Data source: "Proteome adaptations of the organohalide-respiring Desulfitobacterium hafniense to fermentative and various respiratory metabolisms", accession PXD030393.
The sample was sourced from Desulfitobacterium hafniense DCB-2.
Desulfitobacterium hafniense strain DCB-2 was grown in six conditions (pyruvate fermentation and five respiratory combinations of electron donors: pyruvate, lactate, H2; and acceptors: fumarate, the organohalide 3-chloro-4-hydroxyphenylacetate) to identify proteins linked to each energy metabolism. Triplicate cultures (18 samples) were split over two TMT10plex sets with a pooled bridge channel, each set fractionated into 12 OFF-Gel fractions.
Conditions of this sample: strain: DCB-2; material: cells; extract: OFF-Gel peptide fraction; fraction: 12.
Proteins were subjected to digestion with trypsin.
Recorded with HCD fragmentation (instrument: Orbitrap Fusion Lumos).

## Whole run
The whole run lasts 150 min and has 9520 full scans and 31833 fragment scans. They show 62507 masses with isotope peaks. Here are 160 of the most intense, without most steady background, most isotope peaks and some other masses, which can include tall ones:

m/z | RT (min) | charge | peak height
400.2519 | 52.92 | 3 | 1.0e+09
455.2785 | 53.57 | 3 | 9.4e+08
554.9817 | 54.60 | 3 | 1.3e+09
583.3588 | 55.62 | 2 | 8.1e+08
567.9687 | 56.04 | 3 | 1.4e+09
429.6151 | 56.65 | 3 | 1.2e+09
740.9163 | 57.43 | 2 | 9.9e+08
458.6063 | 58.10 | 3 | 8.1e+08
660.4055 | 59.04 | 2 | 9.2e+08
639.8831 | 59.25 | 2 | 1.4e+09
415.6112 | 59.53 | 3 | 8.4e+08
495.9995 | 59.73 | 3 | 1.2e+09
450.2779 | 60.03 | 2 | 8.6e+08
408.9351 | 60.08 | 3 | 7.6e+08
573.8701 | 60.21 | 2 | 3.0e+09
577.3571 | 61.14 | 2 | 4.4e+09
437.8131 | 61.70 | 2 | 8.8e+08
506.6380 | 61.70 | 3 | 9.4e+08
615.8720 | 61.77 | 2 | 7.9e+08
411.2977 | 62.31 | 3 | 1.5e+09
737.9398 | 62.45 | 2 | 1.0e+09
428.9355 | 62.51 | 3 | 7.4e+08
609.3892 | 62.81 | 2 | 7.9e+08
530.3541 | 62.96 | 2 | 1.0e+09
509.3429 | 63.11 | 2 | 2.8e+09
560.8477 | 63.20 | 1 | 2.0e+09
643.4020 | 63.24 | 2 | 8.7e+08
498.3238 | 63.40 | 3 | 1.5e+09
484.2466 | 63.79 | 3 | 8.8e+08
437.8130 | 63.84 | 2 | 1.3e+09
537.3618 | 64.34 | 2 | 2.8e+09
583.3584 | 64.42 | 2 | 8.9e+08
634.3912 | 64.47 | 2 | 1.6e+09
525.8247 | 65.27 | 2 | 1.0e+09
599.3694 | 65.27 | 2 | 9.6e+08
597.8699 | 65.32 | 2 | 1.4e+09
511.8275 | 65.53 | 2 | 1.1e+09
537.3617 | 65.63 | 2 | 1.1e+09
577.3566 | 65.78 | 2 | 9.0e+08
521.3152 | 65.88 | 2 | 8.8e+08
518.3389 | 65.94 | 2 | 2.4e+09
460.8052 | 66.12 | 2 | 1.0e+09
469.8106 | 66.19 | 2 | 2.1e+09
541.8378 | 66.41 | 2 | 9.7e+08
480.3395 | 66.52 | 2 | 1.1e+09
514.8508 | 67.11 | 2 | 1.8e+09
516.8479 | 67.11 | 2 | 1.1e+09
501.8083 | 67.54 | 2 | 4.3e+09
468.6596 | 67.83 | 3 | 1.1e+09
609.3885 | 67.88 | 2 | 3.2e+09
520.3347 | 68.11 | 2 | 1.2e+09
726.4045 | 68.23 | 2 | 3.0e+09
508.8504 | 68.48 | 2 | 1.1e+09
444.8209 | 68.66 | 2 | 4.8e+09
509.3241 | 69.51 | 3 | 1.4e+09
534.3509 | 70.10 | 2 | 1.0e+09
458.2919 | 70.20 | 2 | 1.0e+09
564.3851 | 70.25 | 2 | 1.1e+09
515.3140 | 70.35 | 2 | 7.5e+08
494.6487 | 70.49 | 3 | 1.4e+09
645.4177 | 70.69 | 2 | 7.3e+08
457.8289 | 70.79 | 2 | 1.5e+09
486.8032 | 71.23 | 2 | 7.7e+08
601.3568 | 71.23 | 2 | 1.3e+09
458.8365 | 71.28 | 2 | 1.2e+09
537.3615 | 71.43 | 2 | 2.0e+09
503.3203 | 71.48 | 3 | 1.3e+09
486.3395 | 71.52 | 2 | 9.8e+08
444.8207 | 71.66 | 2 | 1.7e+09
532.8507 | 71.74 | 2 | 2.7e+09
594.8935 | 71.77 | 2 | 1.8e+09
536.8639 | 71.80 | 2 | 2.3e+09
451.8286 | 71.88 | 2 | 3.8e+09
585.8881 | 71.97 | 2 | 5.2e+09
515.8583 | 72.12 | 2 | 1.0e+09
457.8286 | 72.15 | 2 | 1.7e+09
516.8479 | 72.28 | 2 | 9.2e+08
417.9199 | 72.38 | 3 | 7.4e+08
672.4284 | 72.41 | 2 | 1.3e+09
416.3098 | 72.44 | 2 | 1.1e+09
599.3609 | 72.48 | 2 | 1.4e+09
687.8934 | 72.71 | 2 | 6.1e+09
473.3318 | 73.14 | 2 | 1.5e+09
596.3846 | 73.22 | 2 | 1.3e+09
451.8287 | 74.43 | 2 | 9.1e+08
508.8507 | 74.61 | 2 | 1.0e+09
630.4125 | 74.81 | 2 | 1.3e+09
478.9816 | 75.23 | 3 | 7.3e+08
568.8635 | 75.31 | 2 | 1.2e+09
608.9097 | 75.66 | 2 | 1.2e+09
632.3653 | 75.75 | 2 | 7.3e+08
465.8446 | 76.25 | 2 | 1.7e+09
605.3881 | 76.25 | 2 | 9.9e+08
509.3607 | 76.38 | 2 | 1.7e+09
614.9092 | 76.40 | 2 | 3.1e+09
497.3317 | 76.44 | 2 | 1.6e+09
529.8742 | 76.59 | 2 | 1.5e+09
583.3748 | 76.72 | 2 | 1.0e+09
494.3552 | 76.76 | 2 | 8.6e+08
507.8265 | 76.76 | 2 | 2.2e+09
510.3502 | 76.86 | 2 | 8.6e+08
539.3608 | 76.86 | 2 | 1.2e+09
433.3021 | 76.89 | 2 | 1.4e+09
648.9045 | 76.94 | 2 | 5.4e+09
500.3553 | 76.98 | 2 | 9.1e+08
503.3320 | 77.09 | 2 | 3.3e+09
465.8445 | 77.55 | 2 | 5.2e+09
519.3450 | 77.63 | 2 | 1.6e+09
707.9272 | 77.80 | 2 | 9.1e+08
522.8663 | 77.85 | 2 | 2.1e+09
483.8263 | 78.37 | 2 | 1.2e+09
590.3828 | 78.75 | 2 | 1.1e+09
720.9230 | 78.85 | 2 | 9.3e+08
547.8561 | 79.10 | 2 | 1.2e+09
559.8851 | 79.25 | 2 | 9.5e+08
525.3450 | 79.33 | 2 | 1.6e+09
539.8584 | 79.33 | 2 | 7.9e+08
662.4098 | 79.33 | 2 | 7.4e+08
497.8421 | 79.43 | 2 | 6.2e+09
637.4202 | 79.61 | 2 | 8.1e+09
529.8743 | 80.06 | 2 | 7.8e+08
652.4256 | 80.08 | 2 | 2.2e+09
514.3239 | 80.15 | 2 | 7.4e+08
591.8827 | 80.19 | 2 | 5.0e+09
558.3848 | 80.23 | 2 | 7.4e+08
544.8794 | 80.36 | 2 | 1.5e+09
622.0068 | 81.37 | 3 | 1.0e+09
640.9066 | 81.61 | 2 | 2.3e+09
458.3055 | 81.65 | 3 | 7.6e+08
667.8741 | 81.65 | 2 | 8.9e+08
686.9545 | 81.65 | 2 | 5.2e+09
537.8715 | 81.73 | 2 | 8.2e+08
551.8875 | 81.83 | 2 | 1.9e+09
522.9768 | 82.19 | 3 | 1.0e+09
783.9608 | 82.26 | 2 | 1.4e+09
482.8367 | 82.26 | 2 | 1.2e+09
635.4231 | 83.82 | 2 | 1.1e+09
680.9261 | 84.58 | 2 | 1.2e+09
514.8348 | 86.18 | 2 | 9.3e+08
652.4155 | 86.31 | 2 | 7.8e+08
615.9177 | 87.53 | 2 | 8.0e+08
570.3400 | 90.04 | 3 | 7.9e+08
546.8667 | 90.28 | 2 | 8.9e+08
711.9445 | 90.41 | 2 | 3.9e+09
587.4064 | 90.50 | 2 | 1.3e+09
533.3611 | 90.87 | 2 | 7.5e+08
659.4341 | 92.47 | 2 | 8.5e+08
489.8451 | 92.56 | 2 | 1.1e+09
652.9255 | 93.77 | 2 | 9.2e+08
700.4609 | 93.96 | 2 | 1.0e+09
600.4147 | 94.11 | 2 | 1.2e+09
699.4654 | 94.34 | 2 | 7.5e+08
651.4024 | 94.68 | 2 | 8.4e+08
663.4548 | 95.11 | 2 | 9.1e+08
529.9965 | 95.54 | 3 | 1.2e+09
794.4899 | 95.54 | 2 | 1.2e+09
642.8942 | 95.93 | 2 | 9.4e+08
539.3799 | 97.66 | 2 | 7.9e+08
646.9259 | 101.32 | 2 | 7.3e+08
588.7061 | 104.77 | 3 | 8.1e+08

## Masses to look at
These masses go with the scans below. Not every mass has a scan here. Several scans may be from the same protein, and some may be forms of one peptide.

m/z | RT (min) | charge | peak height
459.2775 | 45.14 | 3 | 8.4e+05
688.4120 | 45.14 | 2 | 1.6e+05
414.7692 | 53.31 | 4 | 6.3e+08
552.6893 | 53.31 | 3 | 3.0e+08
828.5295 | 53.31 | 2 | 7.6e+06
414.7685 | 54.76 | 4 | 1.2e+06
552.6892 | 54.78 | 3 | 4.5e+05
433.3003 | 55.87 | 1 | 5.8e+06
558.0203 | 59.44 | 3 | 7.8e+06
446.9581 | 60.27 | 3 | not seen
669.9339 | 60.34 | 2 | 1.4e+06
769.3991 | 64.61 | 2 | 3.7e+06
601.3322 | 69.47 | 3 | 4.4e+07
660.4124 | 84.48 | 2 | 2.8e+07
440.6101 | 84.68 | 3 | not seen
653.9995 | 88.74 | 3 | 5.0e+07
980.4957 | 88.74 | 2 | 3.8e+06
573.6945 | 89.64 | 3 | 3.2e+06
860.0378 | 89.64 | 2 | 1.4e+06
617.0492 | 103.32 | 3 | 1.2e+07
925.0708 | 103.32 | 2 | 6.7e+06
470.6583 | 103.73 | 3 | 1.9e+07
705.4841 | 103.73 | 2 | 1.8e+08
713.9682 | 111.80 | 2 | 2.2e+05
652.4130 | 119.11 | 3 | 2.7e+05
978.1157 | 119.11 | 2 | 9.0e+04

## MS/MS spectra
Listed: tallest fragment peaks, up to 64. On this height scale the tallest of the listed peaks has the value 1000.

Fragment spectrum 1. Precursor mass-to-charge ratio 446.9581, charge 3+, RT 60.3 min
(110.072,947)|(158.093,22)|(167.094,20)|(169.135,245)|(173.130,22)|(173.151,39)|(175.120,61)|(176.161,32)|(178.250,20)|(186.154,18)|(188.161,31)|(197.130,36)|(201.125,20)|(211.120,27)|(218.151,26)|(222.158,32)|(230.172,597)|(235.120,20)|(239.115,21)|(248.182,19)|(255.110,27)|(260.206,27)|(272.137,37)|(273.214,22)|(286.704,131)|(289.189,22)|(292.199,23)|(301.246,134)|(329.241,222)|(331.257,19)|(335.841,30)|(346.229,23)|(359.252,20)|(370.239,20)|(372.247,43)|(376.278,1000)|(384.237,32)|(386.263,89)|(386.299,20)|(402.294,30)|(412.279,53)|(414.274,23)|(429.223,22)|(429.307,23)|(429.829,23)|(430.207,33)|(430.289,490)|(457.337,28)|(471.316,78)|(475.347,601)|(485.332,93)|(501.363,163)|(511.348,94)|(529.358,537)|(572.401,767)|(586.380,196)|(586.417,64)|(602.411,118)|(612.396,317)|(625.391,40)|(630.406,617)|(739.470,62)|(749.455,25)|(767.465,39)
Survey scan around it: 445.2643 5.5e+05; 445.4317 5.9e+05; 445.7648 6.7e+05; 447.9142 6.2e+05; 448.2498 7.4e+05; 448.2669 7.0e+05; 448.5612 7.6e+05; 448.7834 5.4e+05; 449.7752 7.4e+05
Matched peaks: 376.278 is y1, 475.347 is y2, 572.401 is y3, 286.704 is y3++, 329.241 is b1, 430.289 is b2, 529.358 is b3, 630.406 is b4, 767.465 is b5, 384.237 is b5++, 359.252 is y1-NH3, 457.337 is y2-H2O, 412.279 is b2-H2O, 511.348 is b3-H2O, 612.396 is b4-H2O, 749.455 is b5-H2O, 301.246 is a1, 402.294 is a2, 501.363 is a3, 602.411 is a4, 739.470 is a5, 169.135 is int(PV-CO), 173.130 is int(TV-CO), 197.130 is int(PV), 201.125 is int(TV), 211.120 is int(TH-CO), 235.120 is int(HP), 239.115 is int(TH), 110.072 is Imm-H, 230.172 is whole tag
Assignment: [TMT6plex]-VTVTHPVK[TMT6plex] [99%]

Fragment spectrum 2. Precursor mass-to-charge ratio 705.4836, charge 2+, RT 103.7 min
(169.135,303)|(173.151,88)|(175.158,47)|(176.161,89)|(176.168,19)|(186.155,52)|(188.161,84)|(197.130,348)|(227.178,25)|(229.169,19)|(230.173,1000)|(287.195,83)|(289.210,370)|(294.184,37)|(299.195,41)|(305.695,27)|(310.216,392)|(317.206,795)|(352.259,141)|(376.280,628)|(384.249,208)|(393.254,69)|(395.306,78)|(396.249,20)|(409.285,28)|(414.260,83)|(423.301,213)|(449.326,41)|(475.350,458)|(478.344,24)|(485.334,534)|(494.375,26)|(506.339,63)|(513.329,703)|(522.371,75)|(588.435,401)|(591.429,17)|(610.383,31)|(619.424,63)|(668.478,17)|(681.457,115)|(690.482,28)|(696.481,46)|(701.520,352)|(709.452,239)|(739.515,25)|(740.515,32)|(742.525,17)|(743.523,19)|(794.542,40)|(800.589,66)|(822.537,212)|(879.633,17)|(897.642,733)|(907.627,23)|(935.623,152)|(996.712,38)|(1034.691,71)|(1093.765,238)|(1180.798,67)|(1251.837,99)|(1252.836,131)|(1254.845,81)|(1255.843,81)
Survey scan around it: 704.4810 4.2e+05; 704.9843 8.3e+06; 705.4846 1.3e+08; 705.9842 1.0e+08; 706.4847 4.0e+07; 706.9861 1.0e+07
Matched peaks: 376.280 is y1, 475.350 is y2, 588.435 is y3, 701.520 is y4, 800.589 is y5, 897.642 is y6, 449.326 is y6++, 996.712 is y7, 1093.765 is y8, 317.206 is b1, 414.260 is b2, 513.329 is b3, 610.383 is b4, 709.452 is b5, 822.537 is b6, 935.623 is b7, 1034.691 is b8, 396.249 is b2-H2O, 289.210 is a1, 485.334 is a3, 681.457 is a5, 794.542 is a6, 907.627 is a7, 696.481 is precursor-H2O++, 169.135 is int(PV-CO), 197.130 is int(PV), 227.178 is int(LL), 294.184 is int(PVP), 310.216 is int(PVL), 393.254 is int(PVPV), 409.285 is int(VPVL), 423.301 is int(PVLL), 506.339 is int(PVPVL), 522.371 is int(PVLLV), 619.424 is int(PVPVLL), 230.173 is whole tag
Assignment: [TMT6plex]-SPVPVLLVK[TMT6plex] [99%]

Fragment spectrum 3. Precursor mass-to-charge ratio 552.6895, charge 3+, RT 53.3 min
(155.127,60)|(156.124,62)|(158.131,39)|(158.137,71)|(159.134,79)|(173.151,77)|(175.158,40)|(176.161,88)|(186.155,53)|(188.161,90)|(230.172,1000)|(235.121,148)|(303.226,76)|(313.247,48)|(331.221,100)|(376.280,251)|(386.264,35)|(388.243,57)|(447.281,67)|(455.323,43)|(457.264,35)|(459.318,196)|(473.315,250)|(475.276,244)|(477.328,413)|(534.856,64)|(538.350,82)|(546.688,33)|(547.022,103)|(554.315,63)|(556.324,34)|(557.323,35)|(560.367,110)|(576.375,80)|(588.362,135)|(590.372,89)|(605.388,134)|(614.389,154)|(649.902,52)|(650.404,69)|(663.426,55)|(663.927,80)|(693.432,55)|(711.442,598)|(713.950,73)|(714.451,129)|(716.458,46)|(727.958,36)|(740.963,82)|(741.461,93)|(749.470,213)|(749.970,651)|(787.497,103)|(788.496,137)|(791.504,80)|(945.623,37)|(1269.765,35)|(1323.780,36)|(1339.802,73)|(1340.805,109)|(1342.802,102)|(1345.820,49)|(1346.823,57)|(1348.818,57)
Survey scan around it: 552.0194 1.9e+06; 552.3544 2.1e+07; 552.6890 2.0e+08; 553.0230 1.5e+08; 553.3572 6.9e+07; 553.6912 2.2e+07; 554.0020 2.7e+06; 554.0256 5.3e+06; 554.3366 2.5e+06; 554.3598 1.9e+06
Matched peaks: 376.280 is y1, 477.328 is y2, 614.389 is y3, 711.442 is y4, 534.856 is y5++, 663.426 is y8++, 331.221 is b1, 388.243 is b2, 475.276 is b3, 588.362 is b4, 945.623 is b5, 473.315 is b5++, 590.372 is b7++, 459.318 is y2-H2O, 693.432 is y4-H2O, 457.264 is b3-H2O, 303.226 is a1, 447.281 is a3, 560.367 is a4, 546.688 is precursor-H2O+++, 230.172 is whole tag, 663.927 is y8++ iso1
Assignment: [TMT6plex]-TGSIK[TMT6plex]PHTK[TMT6plex] [99%]

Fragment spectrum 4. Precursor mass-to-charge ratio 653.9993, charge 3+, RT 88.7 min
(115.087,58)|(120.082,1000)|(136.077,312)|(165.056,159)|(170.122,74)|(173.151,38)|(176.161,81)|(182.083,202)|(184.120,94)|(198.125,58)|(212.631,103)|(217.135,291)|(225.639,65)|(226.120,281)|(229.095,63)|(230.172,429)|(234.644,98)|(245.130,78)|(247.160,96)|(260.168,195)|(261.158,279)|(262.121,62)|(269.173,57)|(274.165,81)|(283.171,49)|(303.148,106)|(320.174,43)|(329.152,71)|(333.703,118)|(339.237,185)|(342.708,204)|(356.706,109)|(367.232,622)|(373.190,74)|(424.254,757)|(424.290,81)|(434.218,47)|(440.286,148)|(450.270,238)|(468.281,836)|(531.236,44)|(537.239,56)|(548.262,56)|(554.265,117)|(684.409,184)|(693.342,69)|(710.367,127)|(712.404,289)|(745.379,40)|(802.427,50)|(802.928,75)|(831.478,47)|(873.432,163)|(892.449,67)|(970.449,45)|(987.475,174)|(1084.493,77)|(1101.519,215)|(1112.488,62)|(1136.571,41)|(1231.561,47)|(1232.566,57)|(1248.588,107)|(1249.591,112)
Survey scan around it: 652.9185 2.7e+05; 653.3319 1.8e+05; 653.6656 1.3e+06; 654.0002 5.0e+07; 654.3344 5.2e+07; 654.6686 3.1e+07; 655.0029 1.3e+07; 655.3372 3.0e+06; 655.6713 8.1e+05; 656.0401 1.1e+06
Matched peaks: 182.083 is y1, 329.152 is y2, 554.265 is y4, 710.367 is y5, 873.432 is y6, 987.475 is y7, 1101.519 is y8, 1248.588 is y9, 367.232 is b1, 184.120 is b1++, 468.281 is b2, 234.644 is b2++, 283.171 is b3++, 712.404 is b4, 356.706 is b4++, 537.239 is y4-NH3, 693.342 is y5-NH3, 970.449 is y7-NH3, 1084.493 is y8-NH3, 1231.561 is y9-NH3, 450.270 is b2-H2O, 225.639 is b2-H2O++, 274.165 is b3-H2O++, 339.237 is a1, 440.286 is a2, 684.409 is a4, 198.125 is int(PQ-CO), 217.135 is int(PF-CO), 226.120 is int(PQ), 229.095 is int(NN), 245.130 is int(PF), 262.121 is int(FN), 320.174 is int(YR), 373.190 is int(PQF), 434.218 is int(NYR), 548.262 is int(NNYR), 120.082 is Imm-F, 136.077 is Imm-Y, 230.172 is whole tag, 1232.566 is y9-NH3 iso1, 1249.591 is y9 iso1
Assignment: [TMT6plex]-HTPFFNNYRPQFY [99%]

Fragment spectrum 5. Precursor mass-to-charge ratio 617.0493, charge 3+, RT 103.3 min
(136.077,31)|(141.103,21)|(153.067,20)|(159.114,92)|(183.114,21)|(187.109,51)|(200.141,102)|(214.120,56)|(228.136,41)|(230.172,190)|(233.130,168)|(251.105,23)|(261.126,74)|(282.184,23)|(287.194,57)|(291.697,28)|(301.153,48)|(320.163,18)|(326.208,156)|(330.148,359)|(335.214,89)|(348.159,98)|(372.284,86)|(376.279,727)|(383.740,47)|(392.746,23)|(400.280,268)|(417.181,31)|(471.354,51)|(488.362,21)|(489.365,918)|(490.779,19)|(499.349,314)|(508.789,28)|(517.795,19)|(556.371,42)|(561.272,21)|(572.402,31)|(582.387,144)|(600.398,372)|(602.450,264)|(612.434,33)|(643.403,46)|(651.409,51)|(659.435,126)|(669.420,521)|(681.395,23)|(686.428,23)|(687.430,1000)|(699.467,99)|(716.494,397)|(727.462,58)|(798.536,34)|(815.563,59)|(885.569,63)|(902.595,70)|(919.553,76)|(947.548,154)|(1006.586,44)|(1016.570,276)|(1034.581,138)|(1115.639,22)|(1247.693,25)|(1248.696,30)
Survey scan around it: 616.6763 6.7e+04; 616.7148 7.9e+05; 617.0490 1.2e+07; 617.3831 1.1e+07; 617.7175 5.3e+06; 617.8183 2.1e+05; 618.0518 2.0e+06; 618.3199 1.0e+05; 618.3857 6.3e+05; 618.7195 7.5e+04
Matched peaks: 376.279 is y1, 489.365 is y2, 602.450 is y3, 716.494 is y4, 815.563 is y5, 902.595 is y6, 287.194 is b1, 400.280 is b2, 499.349 is b3, 600.398 is b4, 687.430 is b5, 947.548 is b7, 1034.581 is b8, 1247.693 is b10, 699.467 is y4-NH3, 798.536 is y5-NH3, 885.569 is y6-NH3, 582.387 is b4-H2O, 669.420 is b5-H2O, 1016.570 is b8-H2O, 1115.639 is b9-H2O, 372.284 is a2, 471.354 is a3, 572.402 is a4, 659.435 is a5, 919.553 is a7, 1006.586 is a8, 159.114 is int(SV-CO), 187.109 is int(SV), 200.141 is int(NL-CO), 214.120 is int(VN), 228.136 is int(NL), 233.130 is int(PY-CO), 251.105 is int(YS), 261.126 is int(PY), 301.153 is int(SVN), 330.148 is int(SPY-H2O), 348.159 is int(SPY), 561.272 is int(PYSVN), 136.077 is Imm-Y, 230.172 is whole tag, 1248.696 is b10 iso1
Assignment: [TMT6plex]-GIVTSPYSVNLLK[TMT6plex] [99%]

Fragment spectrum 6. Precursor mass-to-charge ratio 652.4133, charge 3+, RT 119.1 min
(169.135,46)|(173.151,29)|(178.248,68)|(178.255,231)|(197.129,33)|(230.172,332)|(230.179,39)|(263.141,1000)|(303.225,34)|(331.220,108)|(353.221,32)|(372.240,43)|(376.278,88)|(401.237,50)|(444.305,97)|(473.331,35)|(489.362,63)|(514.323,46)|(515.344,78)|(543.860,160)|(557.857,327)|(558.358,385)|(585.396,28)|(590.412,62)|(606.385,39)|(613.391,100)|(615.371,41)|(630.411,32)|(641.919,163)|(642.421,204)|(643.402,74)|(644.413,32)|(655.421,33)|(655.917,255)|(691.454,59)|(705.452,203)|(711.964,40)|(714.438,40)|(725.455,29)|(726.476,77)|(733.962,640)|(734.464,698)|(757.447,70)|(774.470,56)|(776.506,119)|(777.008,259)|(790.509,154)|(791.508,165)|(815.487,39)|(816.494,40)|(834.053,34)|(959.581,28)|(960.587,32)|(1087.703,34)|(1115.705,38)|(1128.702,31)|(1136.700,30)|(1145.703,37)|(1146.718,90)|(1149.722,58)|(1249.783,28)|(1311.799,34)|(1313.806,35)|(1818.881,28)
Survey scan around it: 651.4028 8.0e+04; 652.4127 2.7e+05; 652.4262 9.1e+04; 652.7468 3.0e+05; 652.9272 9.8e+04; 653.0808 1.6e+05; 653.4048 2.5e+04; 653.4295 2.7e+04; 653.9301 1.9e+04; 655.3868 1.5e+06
Matched peaks: 263.141 is y2, 331.220 is b1, 444.305 is b2, 515.344 is b3, 643.402 is b4, 757.447 is b5, 557.857 is b6++, 606.385 is b7++, 655.917 is b8++, 705.452 is b9++, 733.962 is b10++, 790.509 is b11++, 725.455 is b10-NH3++, 303.225 is a1, 169.135 is int(PV-CO), 197.129 is int(PV), 353.221 is int(PVVG), 230.172 is whole tag, 558.358 is b6++ iso1, 734.464 is b10++ iso1
Assignment: [TMT6plex]-TLAQNK[TMT6plex]PVVGLLPF [99%]

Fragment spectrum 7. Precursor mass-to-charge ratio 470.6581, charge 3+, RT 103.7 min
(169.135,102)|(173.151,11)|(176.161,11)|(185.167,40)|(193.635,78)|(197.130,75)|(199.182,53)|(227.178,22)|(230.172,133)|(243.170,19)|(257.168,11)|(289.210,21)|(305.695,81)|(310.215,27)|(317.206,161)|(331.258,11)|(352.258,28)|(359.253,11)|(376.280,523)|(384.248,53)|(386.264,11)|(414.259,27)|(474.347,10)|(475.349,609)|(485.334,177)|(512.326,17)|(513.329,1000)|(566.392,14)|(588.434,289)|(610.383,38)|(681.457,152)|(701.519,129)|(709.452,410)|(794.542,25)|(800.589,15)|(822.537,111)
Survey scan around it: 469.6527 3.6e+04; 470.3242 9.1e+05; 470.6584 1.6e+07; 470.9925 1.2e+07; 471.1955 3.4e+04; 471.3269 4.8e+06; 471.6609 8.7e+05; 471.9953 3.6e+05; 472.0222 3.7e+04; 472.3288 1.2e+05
Same neutral mass as scan 2, in a different charge state and at about the same time. The peaks in common include that scan's b4, b5, b6, y1, y2, y3, y4 and y5.
Matched peaks: 376.280 is y1, 475.349 is y2, 588.434 is y3, 701.519 is y4, 800.589 is y5, 317.206 is b1, 414.259 is b2, 513.329 is b3, 610.383 is b4, 709.452 is b5, 822.537 is b6, 359.253 is y1-NH3, 289.210 is a1, 386.264 is a2, 485.334 is a3, 681.457 is a5, 794.542 is a6, 169.135 is int(PV-CO), 197.130 is int(PV), 199.182 is int(LL-CO), 227.178 is int(LL), 310.215 is int(PVL), 230.172 is whole tag
Assignment: [TMT6plex]-SPVPVLLVK[TMT6plex] [99%]

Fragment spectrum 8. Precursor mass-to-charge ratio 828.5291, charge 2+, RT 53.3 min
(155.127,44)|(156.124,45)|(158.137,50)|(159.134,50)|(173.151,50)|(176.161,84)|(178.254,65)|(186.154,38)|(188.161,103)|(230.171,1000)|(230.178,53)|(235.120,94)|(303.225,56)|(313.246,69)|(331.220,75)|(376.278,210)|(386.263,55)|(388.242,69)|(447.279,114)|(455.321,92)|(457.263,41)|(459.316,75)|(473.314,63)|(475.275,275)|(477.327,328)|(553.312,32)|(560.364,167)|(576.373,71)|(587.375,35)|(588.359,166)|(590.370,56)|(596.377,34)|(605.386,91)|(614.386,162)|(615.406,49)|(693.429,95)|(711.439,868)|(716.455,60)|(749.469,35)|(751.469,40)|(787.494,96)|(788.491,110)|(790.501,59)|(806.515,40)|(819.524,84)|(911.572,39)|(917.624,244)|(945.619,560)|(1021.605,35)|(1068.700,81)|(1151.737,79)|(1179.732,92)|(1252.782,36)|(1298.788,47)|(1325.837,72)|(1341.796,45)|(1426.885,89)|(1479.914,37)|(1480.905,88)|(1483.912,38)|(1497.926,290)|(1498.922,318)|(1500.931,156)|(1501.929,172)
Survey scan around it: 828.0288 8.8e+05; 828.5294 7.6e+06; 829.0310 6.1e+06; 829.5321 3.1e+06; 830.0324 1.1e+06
The same neutral mass as scan 3, at another charge and at about the same time. The peaks in common include scan 3's b4, b5, b5++, b7++, y1, y2, y3 and y4.
Matched peaks: 376.278 is y1, 477.327 is y2, 614.386 is y3, 711.439 is y4, 1068.700 is y5, 1325.837 is y8, 331.220 is b1, 388.242 is b2, 475.275 is b3, 588.359 is b4, 945.619 is b5, 473.314 is b5++, 1179.732 is b7, 590.370 is b7++, 459.316 is y2-H2O, 596.377 is y3-H2O, 693.429 is y4-H2O, 457.263 is b3-H2O, 303.225 is a1, 447.279 is a3, 560.364 is a4, 917.624 is a5, 1151.737 is a7, 819.524 is precursor-H2O++, 235.120 is int(PH), 455.321 is int(K[TMT6plex]P), 615.406 is int(GSIK[TMT6plex]), 230.171 is whole tag
Assignment: [TMT6plex]-TGSIK[TMT6plex]PHTK[TMT6plex] [99%]

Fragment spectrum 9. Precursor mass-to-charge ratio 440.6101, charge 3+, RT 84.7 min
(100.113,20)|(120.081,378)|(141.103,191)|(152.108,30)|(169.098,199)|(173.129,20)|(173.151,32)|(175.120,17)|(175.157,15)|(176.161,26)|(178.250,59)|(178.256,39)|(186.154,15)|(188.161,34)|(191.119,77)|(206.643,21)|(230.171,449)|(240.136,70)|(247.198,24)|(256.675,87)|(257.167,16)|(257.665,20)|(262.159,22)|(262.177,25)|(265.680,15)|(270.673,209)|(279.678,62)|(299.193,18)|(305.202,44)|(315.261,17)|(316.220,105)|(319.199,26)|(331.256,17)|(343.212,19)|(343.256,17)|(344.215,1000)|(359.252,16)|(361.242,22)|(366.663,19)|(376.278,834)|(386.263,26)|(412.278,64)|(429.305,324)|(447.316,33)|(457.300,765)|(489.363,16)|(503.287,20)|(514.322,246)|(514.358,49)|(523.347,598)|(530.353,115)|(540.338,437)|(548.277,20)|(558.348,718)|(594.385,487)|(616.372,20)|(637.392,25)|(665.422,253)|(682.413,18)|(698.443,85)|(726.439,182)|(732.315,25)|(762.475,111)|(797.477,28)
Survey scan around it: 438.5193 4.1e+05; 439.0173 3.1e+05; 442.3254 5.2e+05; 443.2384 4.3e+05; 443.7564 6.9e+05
Matched peaks: 376.278 is y1, 523.347 is y2, 262.177 is y2++, 594.385 is y3, 665.422 is y4, 762.475 is y5, 344.215 is b1, 457.300 is b2, 558.348 is b3, 726.439 is b5, 797.477 is b6, 359.252 is y1-NH3, 540.338 is b3-H2O, 637.392 is b4-H2O, 316.220 is a1, 429.305 is a2, 530.353 is a3, 698.443 is a5, 141.103 is int(PA-CO), 169.098 is int(PA), 240.136 is int(PAA), 120.081 is Imm-F, 230.171 is whole tag
Assignment: [TMT6plex]-NLTPAAFK[TMT6plex] [99%]

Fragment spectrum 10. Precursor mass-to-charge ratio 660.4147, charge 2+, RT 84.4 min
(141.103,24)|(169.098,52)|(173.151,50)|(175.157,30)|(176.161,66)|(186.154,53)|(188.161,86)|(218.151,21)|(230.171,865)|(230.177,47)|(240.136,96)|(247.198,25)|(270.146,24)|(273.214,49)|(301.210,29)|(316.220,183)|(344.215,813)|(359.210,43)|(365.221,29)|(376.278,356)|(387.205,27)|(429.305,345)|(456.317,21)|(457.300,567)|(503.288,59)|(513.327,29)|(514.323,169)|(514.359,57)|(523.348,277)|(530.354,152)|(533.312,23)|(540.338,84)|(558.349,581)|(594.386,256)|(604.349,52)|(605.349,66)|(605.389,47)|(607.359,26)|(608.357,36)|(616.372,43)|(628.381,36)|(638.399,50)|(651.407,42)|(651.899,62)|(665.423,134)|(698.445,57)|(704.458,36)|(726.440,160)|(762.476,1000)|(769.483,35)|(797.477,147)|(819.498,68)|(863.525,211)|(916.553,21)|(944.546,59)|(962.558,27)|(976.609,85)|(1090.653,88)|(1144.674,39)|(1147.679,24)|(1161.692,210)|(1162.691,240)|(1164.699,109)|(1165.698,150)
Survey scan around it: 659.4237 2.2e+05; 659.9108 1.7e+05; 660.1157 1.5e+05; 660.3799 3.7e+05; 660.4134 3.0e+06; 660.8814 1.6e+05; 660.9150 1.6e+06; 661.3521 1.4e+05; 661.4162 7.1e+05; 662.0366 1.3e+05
The same neutral mass as scan 9, at another charge and at about the same time. The peaks in common include scan 9's b3, b5, b6, y1, y2, y3, y4 and y5.
Matched peaks: 376.278 is y1, 523.348 is y2, 594.386 is y3, 665.423 is y4, 762.476 is y5, 863.525 is y6, 976.609 is y7, 344.215 is b1, 457.300 is b2, 558.349 is b3, 726.440 is b5, 797.477 is b6, 944.546 is b7, 540.338 is b3-H2O, 316.220 is a1, 429.305 is a2, 530.354 is a3, 698.445 is a5, 769.483 is a6, 916.553 is a7, 651.407 is precursor-H2O++, 651.899 is precursor-NH3++, 141.103 is int(PA-CO), 169.098 is int(PA), 240.136 is int(PAA), 270.146 is int(TPA), 387.205 is int(PAAF), 230.171 is whole tag
Assignment: [TMT6plex]-NLTPAAFK[TMT6plex] [99%]

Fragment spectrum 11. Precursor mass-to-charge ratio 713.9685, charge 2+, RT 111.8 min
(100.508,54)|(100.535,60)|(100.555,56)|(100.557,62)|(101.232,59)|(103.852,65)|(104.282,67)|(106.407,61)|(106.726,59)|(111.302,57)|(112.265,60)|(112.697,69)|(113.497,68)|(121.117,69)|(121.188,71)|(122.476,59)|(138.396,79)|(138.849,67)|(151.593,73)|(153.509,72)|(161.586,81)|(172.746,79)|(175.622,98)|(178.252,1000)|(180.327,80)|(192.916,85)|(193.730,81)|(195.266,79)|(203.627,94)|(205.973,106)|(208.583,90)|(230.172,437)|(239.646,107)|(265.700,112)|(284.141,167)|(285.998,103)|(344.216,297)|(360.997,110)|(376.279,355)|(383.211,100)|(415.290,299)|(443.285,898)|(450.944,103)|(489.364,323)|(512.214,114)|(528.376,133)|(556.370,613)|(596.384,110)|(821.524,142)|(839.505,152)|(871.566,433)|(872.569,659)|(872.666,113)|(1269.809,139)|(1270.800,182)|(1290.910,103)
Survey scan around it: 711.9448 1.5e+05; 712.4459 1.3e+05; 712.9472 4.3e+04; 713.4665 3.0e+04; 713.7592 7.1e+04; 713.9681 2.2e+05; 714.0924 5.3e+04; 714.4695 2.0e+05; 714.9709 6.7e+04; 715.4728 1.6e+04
Matched peaks: 376.279 is y1, 489.364 is y2, 871.566 is y5, 344.216 is b2, 443.285 is b3, 556.370 is b4, 839.505 is b6, 415.290 is a3, 528.376 is a4, 383.211 is int(PWV), 230.172 is whole tag
Assignment: [TMT6plex]-GGVIPWVLK[TMT6plex] [90%]

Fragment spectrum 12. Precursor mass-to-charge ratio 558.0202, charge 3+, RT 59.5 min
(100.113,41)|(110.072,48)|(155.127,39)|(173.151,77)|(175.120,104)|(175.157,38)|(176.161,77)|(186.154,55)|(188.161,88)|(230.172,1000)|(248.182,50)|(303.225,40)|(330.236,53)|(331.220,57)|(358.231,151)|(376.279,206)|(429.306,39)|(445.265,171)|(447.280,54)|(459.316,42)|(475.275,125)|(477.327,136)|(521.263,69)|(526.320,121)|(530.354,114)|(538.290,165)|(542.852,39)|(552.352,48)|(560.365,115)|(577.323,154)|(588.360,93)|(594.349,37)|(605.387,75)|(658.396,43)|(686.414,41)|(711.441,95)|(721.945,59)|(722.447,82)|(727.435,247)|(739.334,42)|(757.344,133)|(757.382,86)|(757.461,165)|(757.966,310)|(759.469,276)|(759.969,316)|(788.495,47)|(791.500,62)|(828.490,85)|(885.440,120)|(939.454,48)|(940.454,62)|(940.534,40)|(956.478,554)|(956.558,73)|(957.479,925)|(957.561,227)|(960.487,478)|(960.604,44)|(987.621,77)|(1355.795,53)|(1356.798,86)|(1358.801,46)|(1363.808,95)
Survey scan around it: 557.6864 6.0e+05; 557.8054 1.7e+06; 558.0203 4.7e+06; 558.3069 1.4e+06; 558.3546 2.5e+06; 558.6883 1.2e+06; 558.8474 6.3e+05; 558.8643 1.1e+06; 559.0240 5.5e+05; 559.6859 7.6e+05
Matched peaks: 376.279 is y1, 477.327 is y2, 727.435 is y4, 542.852 is y5++, 331.220 is b1, 475.275 is b3, 588.360 is b4, 459.316 is y2-H2O, 303.225 is a1, 447.280 is a3, 560.365 is a4, 110.072 is Imm-H, 230.172 is whole tag
Assignment: [TMT6plex]-TGSIK[TMT6plex]P[Oxidation]HTK[TMT6plex] [20%]; [TMT6plex]-TGSIK[TMT6plex]PH[Oxidation]TK[TMT6plex] [20%]
The peaks do not settle the modification site.

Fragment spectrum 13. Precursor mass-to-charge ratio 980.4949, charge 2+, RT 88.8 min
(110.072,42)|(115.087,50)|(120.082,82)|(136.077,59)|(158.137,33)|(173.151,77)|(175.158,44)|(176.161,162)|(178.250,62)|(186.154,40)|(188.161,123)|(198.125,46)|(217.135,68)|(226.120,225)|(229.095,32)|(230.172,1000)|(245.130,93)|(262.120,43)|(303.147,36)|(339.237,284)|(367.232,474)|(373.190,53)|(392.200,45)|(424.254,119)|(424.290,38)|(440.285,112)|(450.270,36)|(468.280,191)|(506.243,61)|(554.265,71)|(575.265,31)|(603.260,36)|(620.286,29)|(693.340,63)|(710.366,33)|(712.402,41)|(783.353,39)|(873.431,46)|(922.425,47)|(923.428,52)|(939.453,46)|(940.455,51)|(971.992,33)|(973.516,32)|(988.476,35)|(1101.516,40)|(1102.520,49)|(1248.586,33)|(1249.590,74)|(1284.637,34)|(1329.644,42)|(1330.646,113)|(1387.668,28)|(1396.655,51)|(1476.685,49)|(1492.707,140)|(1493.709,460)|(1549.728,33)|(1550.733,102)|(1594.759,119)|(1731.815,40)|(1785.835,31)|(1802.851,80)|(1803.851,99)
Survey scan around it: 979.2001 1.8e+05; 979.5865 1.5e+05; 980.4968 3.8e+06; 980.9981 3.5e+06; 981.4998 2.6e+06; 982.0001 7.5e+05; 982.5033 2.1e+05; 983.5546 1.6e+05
The same neutral mass as scan 4, in a different charge state and at about the same time. Shared peaks include that scan's b1, b2, b4, y4, y5, y6, y8 and y9.
Matched peaks: 554.265 is y4, 710.366 is y5, 873.431 is y6, 1101.516 is y8, 1248.586 is y9, 1492.707 is y11, 367.232 is b1, 468.280 is b2, 712.402 is b4, 973.516 is b6, 693.340 is y5-NH3, 450.270 is b2-H2O, 339.237 is a1, 440.285 is a2, 373.190 is int(PQF), 392.200 is int(PFF), 506.243 is int(PFFN), 620.286 is int(PFFNN), 783.353 is int(PFFNNY), 110.072 is Imm-H, 120.082 is Imm-F, 136.077 is Imm-Y, 230.172 is whole tag, 1102.520 is y8 iso1
Assignment: [TMT6plex]-HTPFFNNYRPQFY [99%]

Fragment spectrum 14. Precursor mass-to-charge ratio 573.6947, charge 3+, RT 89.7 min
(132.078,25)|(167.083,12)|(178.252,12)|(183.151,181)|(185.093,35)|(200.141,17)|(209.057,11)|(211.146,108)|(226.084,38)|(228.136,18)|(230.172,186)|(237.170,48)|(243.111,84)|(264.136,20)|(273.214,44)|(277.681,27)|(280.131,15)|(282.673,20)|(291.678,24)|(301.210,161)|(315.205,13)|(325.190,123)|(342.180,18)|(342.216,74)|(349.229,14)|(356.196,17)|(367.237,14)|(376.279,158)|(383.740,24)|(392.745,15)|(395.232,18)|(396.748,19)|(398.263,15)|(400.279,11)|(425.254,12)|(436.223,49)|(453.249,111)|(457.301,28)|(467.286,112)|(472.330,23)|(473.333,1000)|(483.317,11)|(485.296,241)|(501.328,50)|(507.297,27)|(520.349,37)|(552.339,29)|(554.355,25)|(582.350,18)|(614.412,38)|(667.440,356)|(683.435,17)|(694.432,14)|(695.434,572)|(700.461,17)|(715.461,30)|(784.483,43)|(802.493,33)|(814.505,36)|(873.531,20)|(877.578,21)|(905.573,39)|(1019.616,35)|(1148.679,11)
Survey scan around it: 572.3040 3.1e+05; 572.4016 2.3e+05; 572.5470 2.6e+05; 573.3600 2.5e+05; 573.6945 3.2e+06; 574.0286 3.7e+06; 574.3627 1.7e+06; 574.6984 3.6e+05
Matched peaks: 376.279 is y1, 473.333 is y2, 237.170 is y2++, 700.461 is y4, 814.505 is y5, 301.210 is b1, 398.263 is b2, 485.296 is b3, 582.350 is b4, 695.434 is b5, 905.573 is b7, 1019.616 is b8, 683.435 is y4-NH3, 467.286 is b3-H2O, 273.214 is a1, 457.301 is a3, 554.355 is a4, 667.440 is a5, 877.578 is a7, 167.083 is int(PS-H2O), 183.151 is int(PI-CO), 185.093 is int(PS), 200.141 is int(LN-CO), 211.146 is int(PI), 228.136 is int(LN), 243.111 is int(NQ), 325.190 is int(PLN), 342.180 is int(NQV), 356.196 is int(LNQ), 395.232 is int(PSPI), 453.249 is int(PLNQ), 230.172 is whole tag
Assignment: [TMT6plex]-APSPIPLNQVPK[TMT6plex] [99%]

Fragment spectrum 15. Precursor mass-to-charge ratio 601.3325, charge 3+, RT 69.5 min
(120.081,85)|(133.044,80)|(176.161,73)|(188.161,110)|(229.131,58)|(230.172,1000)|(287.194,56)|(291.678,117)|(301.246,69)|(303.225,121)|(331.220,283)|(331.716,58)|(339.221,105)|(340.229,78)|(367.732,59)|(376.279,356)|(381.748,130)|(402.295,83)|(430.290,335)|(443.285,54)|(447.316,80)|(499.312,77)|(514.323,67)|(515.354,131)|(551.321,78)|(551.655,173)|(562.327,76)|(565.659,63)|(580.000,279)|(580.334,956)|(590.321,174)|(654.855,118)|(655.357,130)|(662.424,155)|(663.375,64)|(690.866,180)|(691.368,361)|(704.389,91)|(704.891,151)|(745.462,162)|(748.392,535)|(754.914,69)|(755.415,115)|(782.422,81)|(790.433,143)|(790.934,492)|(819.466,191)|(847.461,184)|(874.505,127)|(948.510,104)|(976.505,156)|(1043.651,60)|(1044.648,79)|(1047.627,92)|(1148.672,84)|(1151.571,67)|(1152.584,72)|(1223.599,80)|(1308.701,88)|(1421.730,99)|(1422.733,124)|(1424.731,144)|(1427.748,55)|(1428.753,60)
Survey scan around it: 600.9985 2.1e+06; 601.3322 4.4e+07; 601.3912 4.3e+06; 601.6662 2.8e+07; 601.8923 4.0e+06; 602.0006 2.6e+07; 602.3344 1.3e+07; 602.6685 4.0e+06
Matched peaks: 376.279 is y1, 340.229 is y3++, 331.220 is b1, 430.290 is b2, 590.321 is b3, 691.368 is b4, 748.392 is b5, 847.461 is b6, 976.505 is b7, 515.354 is y2-NH3, 662.424 is y3-NH3, 331.716 is y3-NH3++, 1047.627 is y7-CH4SO, 1148.672 is y8-CH4SO, 1308.701 is y9-CH4SO, 303.225 is a1, 402.295 is a2, 562.327 is a3, 663.375 is a4, 819.466 is a6, 948.510 is a7, 580.000 is precursor-CH4SO+++, 120.081 is Imm-F, 133.044 is Imm-C(cam), 230.172 is whole tag
Assignment: [TMT6plex]-TVC[Carbamidomethyl]TGVEM[Oxidation]FRK[TMT6plex] [99%]

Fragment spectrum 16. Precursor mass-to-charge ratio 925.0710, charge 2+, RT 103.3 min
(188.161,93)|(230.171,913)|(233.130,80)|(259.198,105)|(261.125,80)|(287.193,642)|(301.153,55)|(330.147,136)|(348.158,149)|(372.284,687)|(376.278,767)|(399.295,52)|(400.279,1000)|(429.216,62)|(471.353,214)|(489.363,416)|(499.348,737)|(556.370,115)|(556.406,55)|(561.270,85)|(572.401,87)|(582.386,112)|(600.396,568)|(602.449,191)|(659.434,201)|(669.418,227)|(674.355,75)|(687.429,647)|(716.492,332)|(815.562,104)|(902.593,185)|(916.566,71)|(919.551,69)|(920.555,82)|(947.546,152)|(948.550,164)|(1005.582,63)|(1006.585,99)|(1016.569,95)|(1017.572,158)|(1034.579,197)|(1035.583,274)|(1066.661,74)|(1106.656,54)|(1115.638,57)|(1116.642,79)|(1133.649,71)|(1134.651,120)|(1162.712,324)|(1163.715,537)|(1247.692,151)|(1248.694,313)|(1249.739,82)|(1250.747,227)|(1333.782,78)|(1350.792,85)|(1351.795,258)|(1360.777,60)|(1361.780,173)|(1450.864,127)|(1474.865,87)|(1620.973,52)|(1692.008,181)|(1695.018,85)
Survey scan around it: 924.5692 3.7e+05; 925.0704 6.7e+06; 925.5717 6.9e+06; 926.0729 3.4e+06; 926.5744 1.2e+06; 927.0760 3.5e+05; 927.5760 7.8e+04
The same neutral mass as scan 5, in a different charge state and at about the same time. Recurring here: scan 5's b8, b10, y1, y2, y3, y4, y5 and y6.
Matched peaks: 376.278 is y1, 489.363 is y2, 602.449 is y3, 716.492 is y4, 815.562 is y5, 902.593 is y6, 1162.712 is y8, 1249.739 is y9, 1350.792 is y10, 287.193 is b1, 400.279 is b2, 499.348 is b3, 600.396 is b4, 687.429 is b5, 947.546 is b7, 1034.579 is b8, 1133.649 is b9, 1247.692 is b10, 1360.777 is b11, 582.386 is b4-H2O, 669.418 is b5-H2O, 1016.569 is b8-H2O, 1115.638 is b9-H2O, 259.198 is a1, 372.284 is a2, 471.353 is a3, 572.401 is a4, 659.434 is a5, 919.551 is a7, 1006.585 is a8, 233.130 is int(PY-CO), 261.125 is int(PY), 301.153 is int(SVN), 330.147 is int(SPY-H2O), 348.158 is int(SPY), 561.270 is int(PYSVN), 674.355 is int(PYSVNL), 230.171 is whole tag, 948.550 is b7 iso1, 1116.642 is b9-H2O iso1
Assignment: [TMT6plex]-GIVTSPYSVNLLK[TMT6plex] [99%]

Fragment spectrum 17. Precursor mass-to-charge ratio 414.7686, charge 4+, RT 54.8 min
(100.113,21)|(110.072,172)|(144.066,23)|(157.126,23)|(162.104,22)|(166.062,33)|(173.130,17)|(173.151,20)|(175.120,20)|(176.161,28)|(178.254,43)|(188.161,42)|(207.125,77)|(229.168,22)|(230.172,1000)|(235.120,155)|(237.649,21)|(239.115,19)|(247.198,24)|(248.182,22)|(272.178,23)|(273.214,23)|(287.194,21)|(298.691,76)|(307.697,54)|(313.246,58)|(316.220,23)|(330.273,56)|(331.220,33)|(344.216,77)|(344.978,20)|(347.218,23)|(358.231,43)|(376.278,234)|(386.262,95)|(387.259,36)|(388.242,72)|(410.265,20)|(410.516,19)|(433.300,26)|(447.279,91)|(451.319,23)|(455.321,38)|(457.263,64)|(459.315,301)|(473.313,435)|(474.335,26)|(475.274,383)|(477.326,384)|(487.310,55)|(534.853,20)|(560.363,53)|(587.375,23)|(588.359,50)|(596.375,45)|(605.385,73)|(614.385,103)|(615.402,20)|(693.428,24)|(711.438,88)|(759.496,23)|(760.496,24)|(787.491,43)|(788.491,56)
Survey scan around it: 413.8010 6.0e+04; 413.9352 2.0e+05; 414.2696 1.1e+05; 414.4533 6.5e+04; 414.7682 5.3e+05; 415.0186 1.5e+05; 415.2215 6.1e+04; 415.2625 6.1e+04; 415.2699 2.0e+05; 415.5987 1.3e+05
Same neutral mass as scan 3, in a different charge state, but 2 min later. The peaks in common include that scan's b3, b4, b5++, y1, y2, y3, y4 and y5++.
Matched peaks: 376.278 is y1, 477.326 is y2, 614.385 is y3, 307.697 is y3++, 711.438 is y4, 534.853 is y5++, 331.220 is b1, 388.242 is b2, 475.274 is b3, 588.359 is b4, 473.313 is b5++, 459.315 is y2-H2O, 596.375 is y3-H2O, 298.691 is y3-H2O++, 693.428 is y4-H2O, 347.218 is y4-H2O++, 457.263 is b3-H2O, 447.279 is a3, 560.363 is a4, 410.265 is precursor-H2O++++, 410.516 is precursor-NH3++++, 207.125 is int(PH-CO), 235.120 is int(PH), 239.115 is int(HT), 455.321 is int(K[TMT6plex]P), 615.402 is int(GSIK[TMT6plex]), 110.072 is Imm-H, 230.172 is whole tag
Assignment: [TMT6plex]-TGSIK[TMT6plex]PHTK[TMT6plex] [99%]

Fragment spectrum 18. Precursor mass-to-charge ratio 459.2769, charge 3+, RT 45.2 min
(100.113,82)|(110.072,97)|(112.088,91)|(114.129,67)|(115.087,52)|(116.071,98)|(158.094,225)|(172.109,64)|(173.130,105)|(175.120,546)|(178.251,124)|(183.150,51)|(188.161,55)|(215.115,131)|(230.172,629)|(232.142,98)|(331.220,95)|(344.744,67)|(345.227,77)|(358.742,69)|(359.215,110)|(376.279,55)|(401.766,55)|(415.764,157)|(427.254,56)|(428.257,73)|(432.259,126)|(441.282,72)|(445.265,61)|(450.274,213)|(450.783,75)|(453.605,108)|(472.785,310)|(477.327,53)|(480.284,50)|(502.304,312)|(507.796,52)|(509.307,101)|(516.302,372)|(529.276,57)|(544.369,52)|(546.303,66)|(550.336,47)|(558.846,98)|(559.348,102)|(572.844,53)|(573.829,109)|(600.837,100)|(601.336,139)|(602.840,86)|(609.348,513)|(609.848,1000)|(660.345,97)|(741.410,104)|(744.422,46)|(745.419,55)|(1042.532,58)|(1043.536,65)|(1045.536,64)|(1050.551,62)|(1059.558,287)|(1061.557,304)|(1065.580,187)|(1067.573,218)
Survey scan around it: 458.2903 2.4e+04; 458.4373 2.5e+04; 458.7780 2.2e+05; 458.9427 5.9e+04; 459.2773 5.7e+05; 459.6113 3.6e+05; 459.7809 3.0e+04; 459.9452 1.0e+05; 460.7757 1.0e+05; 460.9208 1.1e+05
Matched peaks: 175.120 is y1, 232.142 is y2, 345.227 is y3, 432.259 is y4, 546.303 is y5, 660.345 is y6, 509.307 is y7++, 359.215 is b1, 358.742 is b2++, 415.764 is b3++, 472.785 is b4++, 516.302 is b5++, 572.844 is b6++, 158.094 is y1-NH3, 215.115 is y2-NH3, 529.276 is y5-NH3, 331.220 is a1, 453.605 is precursor-NH3+++, 112.088 is Imm-R-NH3, 230.172 is whole tag
Assignment: [TMT6plex]-EK[TMT6plex]NNSIGR [99%]

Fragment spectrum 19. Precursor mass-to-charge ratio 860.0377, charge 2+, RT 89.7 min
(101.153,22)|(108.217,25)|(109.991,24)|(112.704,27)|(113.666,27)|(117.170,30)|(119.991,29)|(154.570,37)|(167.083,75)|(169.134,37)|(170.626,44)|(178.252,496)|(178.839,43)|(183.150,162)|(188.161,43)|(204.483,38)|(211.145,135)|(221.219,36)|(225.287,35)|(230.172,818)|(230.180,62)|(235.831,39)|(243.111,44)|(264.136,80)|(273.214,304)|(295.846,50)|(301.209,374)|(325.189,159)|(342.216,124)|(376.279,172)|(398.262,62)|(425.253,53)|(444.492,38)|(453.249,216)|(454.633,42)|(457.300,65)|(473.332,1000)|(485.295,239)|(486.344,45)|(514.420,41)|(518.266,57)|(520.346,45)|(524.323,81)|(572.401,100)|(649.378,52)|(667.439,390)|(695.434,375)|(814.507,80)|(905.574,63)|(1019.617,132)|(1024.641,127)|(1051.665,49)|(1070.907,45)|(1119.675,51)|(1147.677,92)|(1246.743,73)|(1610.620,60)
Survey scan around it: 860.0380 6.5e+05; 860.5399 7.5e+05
The same neutral mass as scan 14, at another charge and at about the same time. The peaks in common include that scan's b2, b3, b5, b7, b8, y1, y2 and y5.
Matched peaks: 376.279 is y1, 473.332 is y2, 572.401 is y3, 814.507 is y5, 1024.641 is y7, 301.209 is b1, 398.262 is b2, 485.295 is b3, 695.434 is b5, 905.574 is b7, 1019.617 is b8, 1147.677 is b9, 1246.743 is b10, 273.214 is a1, 457.300 is a3, 667.439 is a5, 1119.675 is a9, 183.150 is int(PI-CO), 211.145 is int(PI), 243.111 is int(NQ), 325.189 is int(PLN), 453.249 is int(PLNQ), 230.172 is whole tag
Assignment: [TMT6plex]-APSPIPLNQVPK[TMT6plex] [99%]

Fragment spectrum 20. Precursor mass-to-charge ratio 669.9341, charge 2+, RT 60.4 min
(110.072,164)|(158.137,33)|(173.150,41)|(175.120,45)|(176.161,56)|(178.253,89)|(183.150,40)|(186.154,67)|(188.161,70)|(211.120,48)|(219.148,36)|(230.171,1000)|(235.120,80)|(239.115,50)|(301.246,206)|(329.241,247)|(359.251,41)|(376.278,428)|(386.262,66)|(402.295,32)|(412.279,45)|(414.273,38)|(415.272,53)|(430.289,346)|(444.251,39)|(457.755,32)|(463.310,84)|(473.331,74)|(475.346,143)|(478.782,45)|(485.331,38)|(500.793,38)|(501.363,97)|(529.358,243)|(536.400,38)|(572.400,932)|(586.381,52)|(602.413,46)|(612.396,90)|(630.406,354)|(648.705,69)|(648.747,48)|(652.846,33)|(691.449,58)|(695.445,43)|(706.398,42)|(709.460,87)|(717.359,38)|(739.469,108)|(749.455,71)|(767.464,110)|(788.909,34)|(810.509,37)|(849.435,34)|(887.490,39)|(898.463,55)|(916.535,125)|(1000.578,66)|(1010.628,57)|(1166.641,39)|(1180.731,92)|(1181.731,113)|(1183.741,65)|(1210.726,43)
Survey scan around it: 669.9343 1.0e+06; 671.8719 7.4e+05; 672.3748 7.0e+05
The same neutral mass as scan 1, in a different charge state and at about the same time. Recurring here: that scan's b1, b2, b3, b4, b5, y1, y2 and y3.
Matched peaks: 376.278 is y1, 475.346 is y2, 572.400 is y3, 709.460 is y4, 810.509 is y5, 1010.628 is y7, 329.241 is b1, 430.289 is b2, 529.358 is b3, 630.406 is b4, 767.464 is b5, 359.251 is y1-NH3, 691.449 is y4-H2O, 412.279 is b2-H2O, 612.396 is b4-H2O, 749.455 is b5-H2O, 301.246 is a1, 402.295 is a2, 501.363 is a3, 602.413 is a4, 739.469 is a5, 211.120 is int(TH-CO), 235.120 is int(HP), 239.115 is int(TH), 110.072 is Imm-H, 230.171 is whole tag
Assignment: [TMT6plex]-VTVTHPVK[TMT6plex] [99%]

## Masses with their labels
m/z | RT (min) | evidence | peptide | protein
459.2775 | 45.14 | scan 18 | [TMT6plex]-EK[TMT6plex]NNSIGR | DnaA N-terminal domain-containing protein (B8FRB2)
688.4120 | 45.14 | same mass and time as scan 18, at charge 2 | [TMT6plex]-EK[TMT6plex]NNSIGR | DnaA N-terminal domain-containing protein (B8FRB2)
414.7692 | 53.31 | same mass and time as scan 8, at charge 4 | [TMT6plex]-TGSIK[TMT6plex]PHTK[TMT6plex] | tuf
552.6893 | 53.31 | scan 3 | [TMT6plex]-TGSIK[TMT6plex]PHTK[TMT6plex] | tuf
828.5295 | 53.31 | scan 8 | [TMT6plex]-TGSIK[TMT6plex]PHTK[TMT6plex] | tuf
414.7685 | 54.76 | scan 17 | [TMT6plex]-TGSIK[TMT6plex]PHTK[TMT6plex] | tuf
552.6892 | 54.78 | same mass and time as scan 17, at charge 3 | [TMT6plex]-TGSIK[TMT6plex]PHTK[TMT6plex] | tuf
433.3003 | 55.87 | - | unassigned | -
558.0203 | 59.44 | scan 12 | [TMT6plex]-TGSIK[TMT6plex]P[Oxidation]HTK[TMT6plex] (only a guess) | tuf, if the peptide is right
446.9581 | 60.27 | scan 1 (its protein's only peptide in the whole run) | [TMT6plex]-VTVTHPVK[TMT6plex] | YcfA family protein (B8FNX9) (rests on one peptide)
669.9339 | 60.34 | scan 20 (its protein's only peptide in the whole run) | [TMT6plex]-VTVTHPVK[TMT6plex] | YcfA family protein (B8FNX9) (rests on one peptide)
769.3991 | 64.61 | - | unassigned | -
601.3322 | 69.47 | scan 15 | [TMT6plex]-TVC[Carbamidomethyl]TGVEM[Oxidation]FRK[TMT6plex] | tuf
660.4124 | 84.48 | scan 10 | [TMT6plex]-NLTPAAFK[TMT6plex] | DnaA N-terminal domain-containing protein (B8FRB2)
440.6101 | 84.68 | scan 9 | [TMT6plex]-NLTPAAFK[TMT6plex] | DnaA N-terminal domain-containing protein (B8FRB2)
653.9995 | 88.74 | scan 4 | [TMT6plex]-HTPFFNNYRPQFY | tuf
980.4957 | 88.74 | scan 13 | [TMT6plex]-HTPFFNNYRPQFY | tuf
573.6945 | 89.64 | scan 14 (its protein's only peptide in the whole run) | [TMT6plex]-APSPIPLNQVPK[TMT6plex] | Tetratricopeptide TPR_2 repeat protein (B8FSE6) (rests on one peptide)
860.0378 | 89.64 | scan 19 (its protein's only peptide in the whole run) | [TMT6plex]-APSPIPLNQVPK[TMT6plex] | Tetratricopeptide TPR_2 repeat protein (B8FSE6) (rests on one peptide)
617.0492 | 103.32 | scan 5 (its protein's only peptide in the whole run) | [TMT6plex]-GIVTSPYSVNLLK[TMT6plex] | mtnA (rests on one peptide)
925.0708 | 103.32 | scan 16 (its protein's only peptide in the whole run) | [TMT6plex]-GIVTSPYSVNLLK[TMT6plex] | mtnA (rests on one peptide)
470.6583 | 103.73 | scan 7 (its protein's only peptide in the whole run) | [TMT6plex]-SPVPVLLVK[TMT6plex] | UspA domain protein (B8G1S8) (rests on one peptide)
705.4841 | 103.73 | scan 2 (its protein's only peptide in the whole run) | [TMT6plex]-SPVPVLLVK[TMT6plex] | UspA domain protein (B8G1S8) (rests on one peptide)
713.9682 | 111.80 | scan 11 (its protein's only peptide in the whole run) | [TMT6plex]-GGVIPWVLK[TMT6plex] | Hydrogenase (B8FUM1) (rests on one peptide)
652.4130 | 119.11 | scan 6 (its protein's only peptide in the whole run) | [TMT6plex]-TLAQNK[TMT6plex]PVVGLLPF | 2-isopropylmalate synthase (B8FRV4) (rests on one peptide)
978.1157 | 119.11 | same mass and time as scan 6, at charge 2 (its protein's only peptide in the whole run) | [TMT6plex]-TLAQNK[TMT6plex]PVVGLLPF | 2-isopropylmalate synthase (B8FRV4) (rests on one peptide)

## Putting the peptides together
- Scans 3, 4, 8, 13, 15 and 17: 3 peptides of Elongation factor Tu (tuf, B8G1W4). These scans cover residues 260-270, 302-310 and 326-338 of its 400 residues. Scan 12 may belong here too.
- Scans 9, 10 and 18: 2 peptides of DnaA N-terminal domain-containing protein (Dhaf_1987, B8FRB2). These scans cover residues 27-34 and 118-125 of its 146 residues.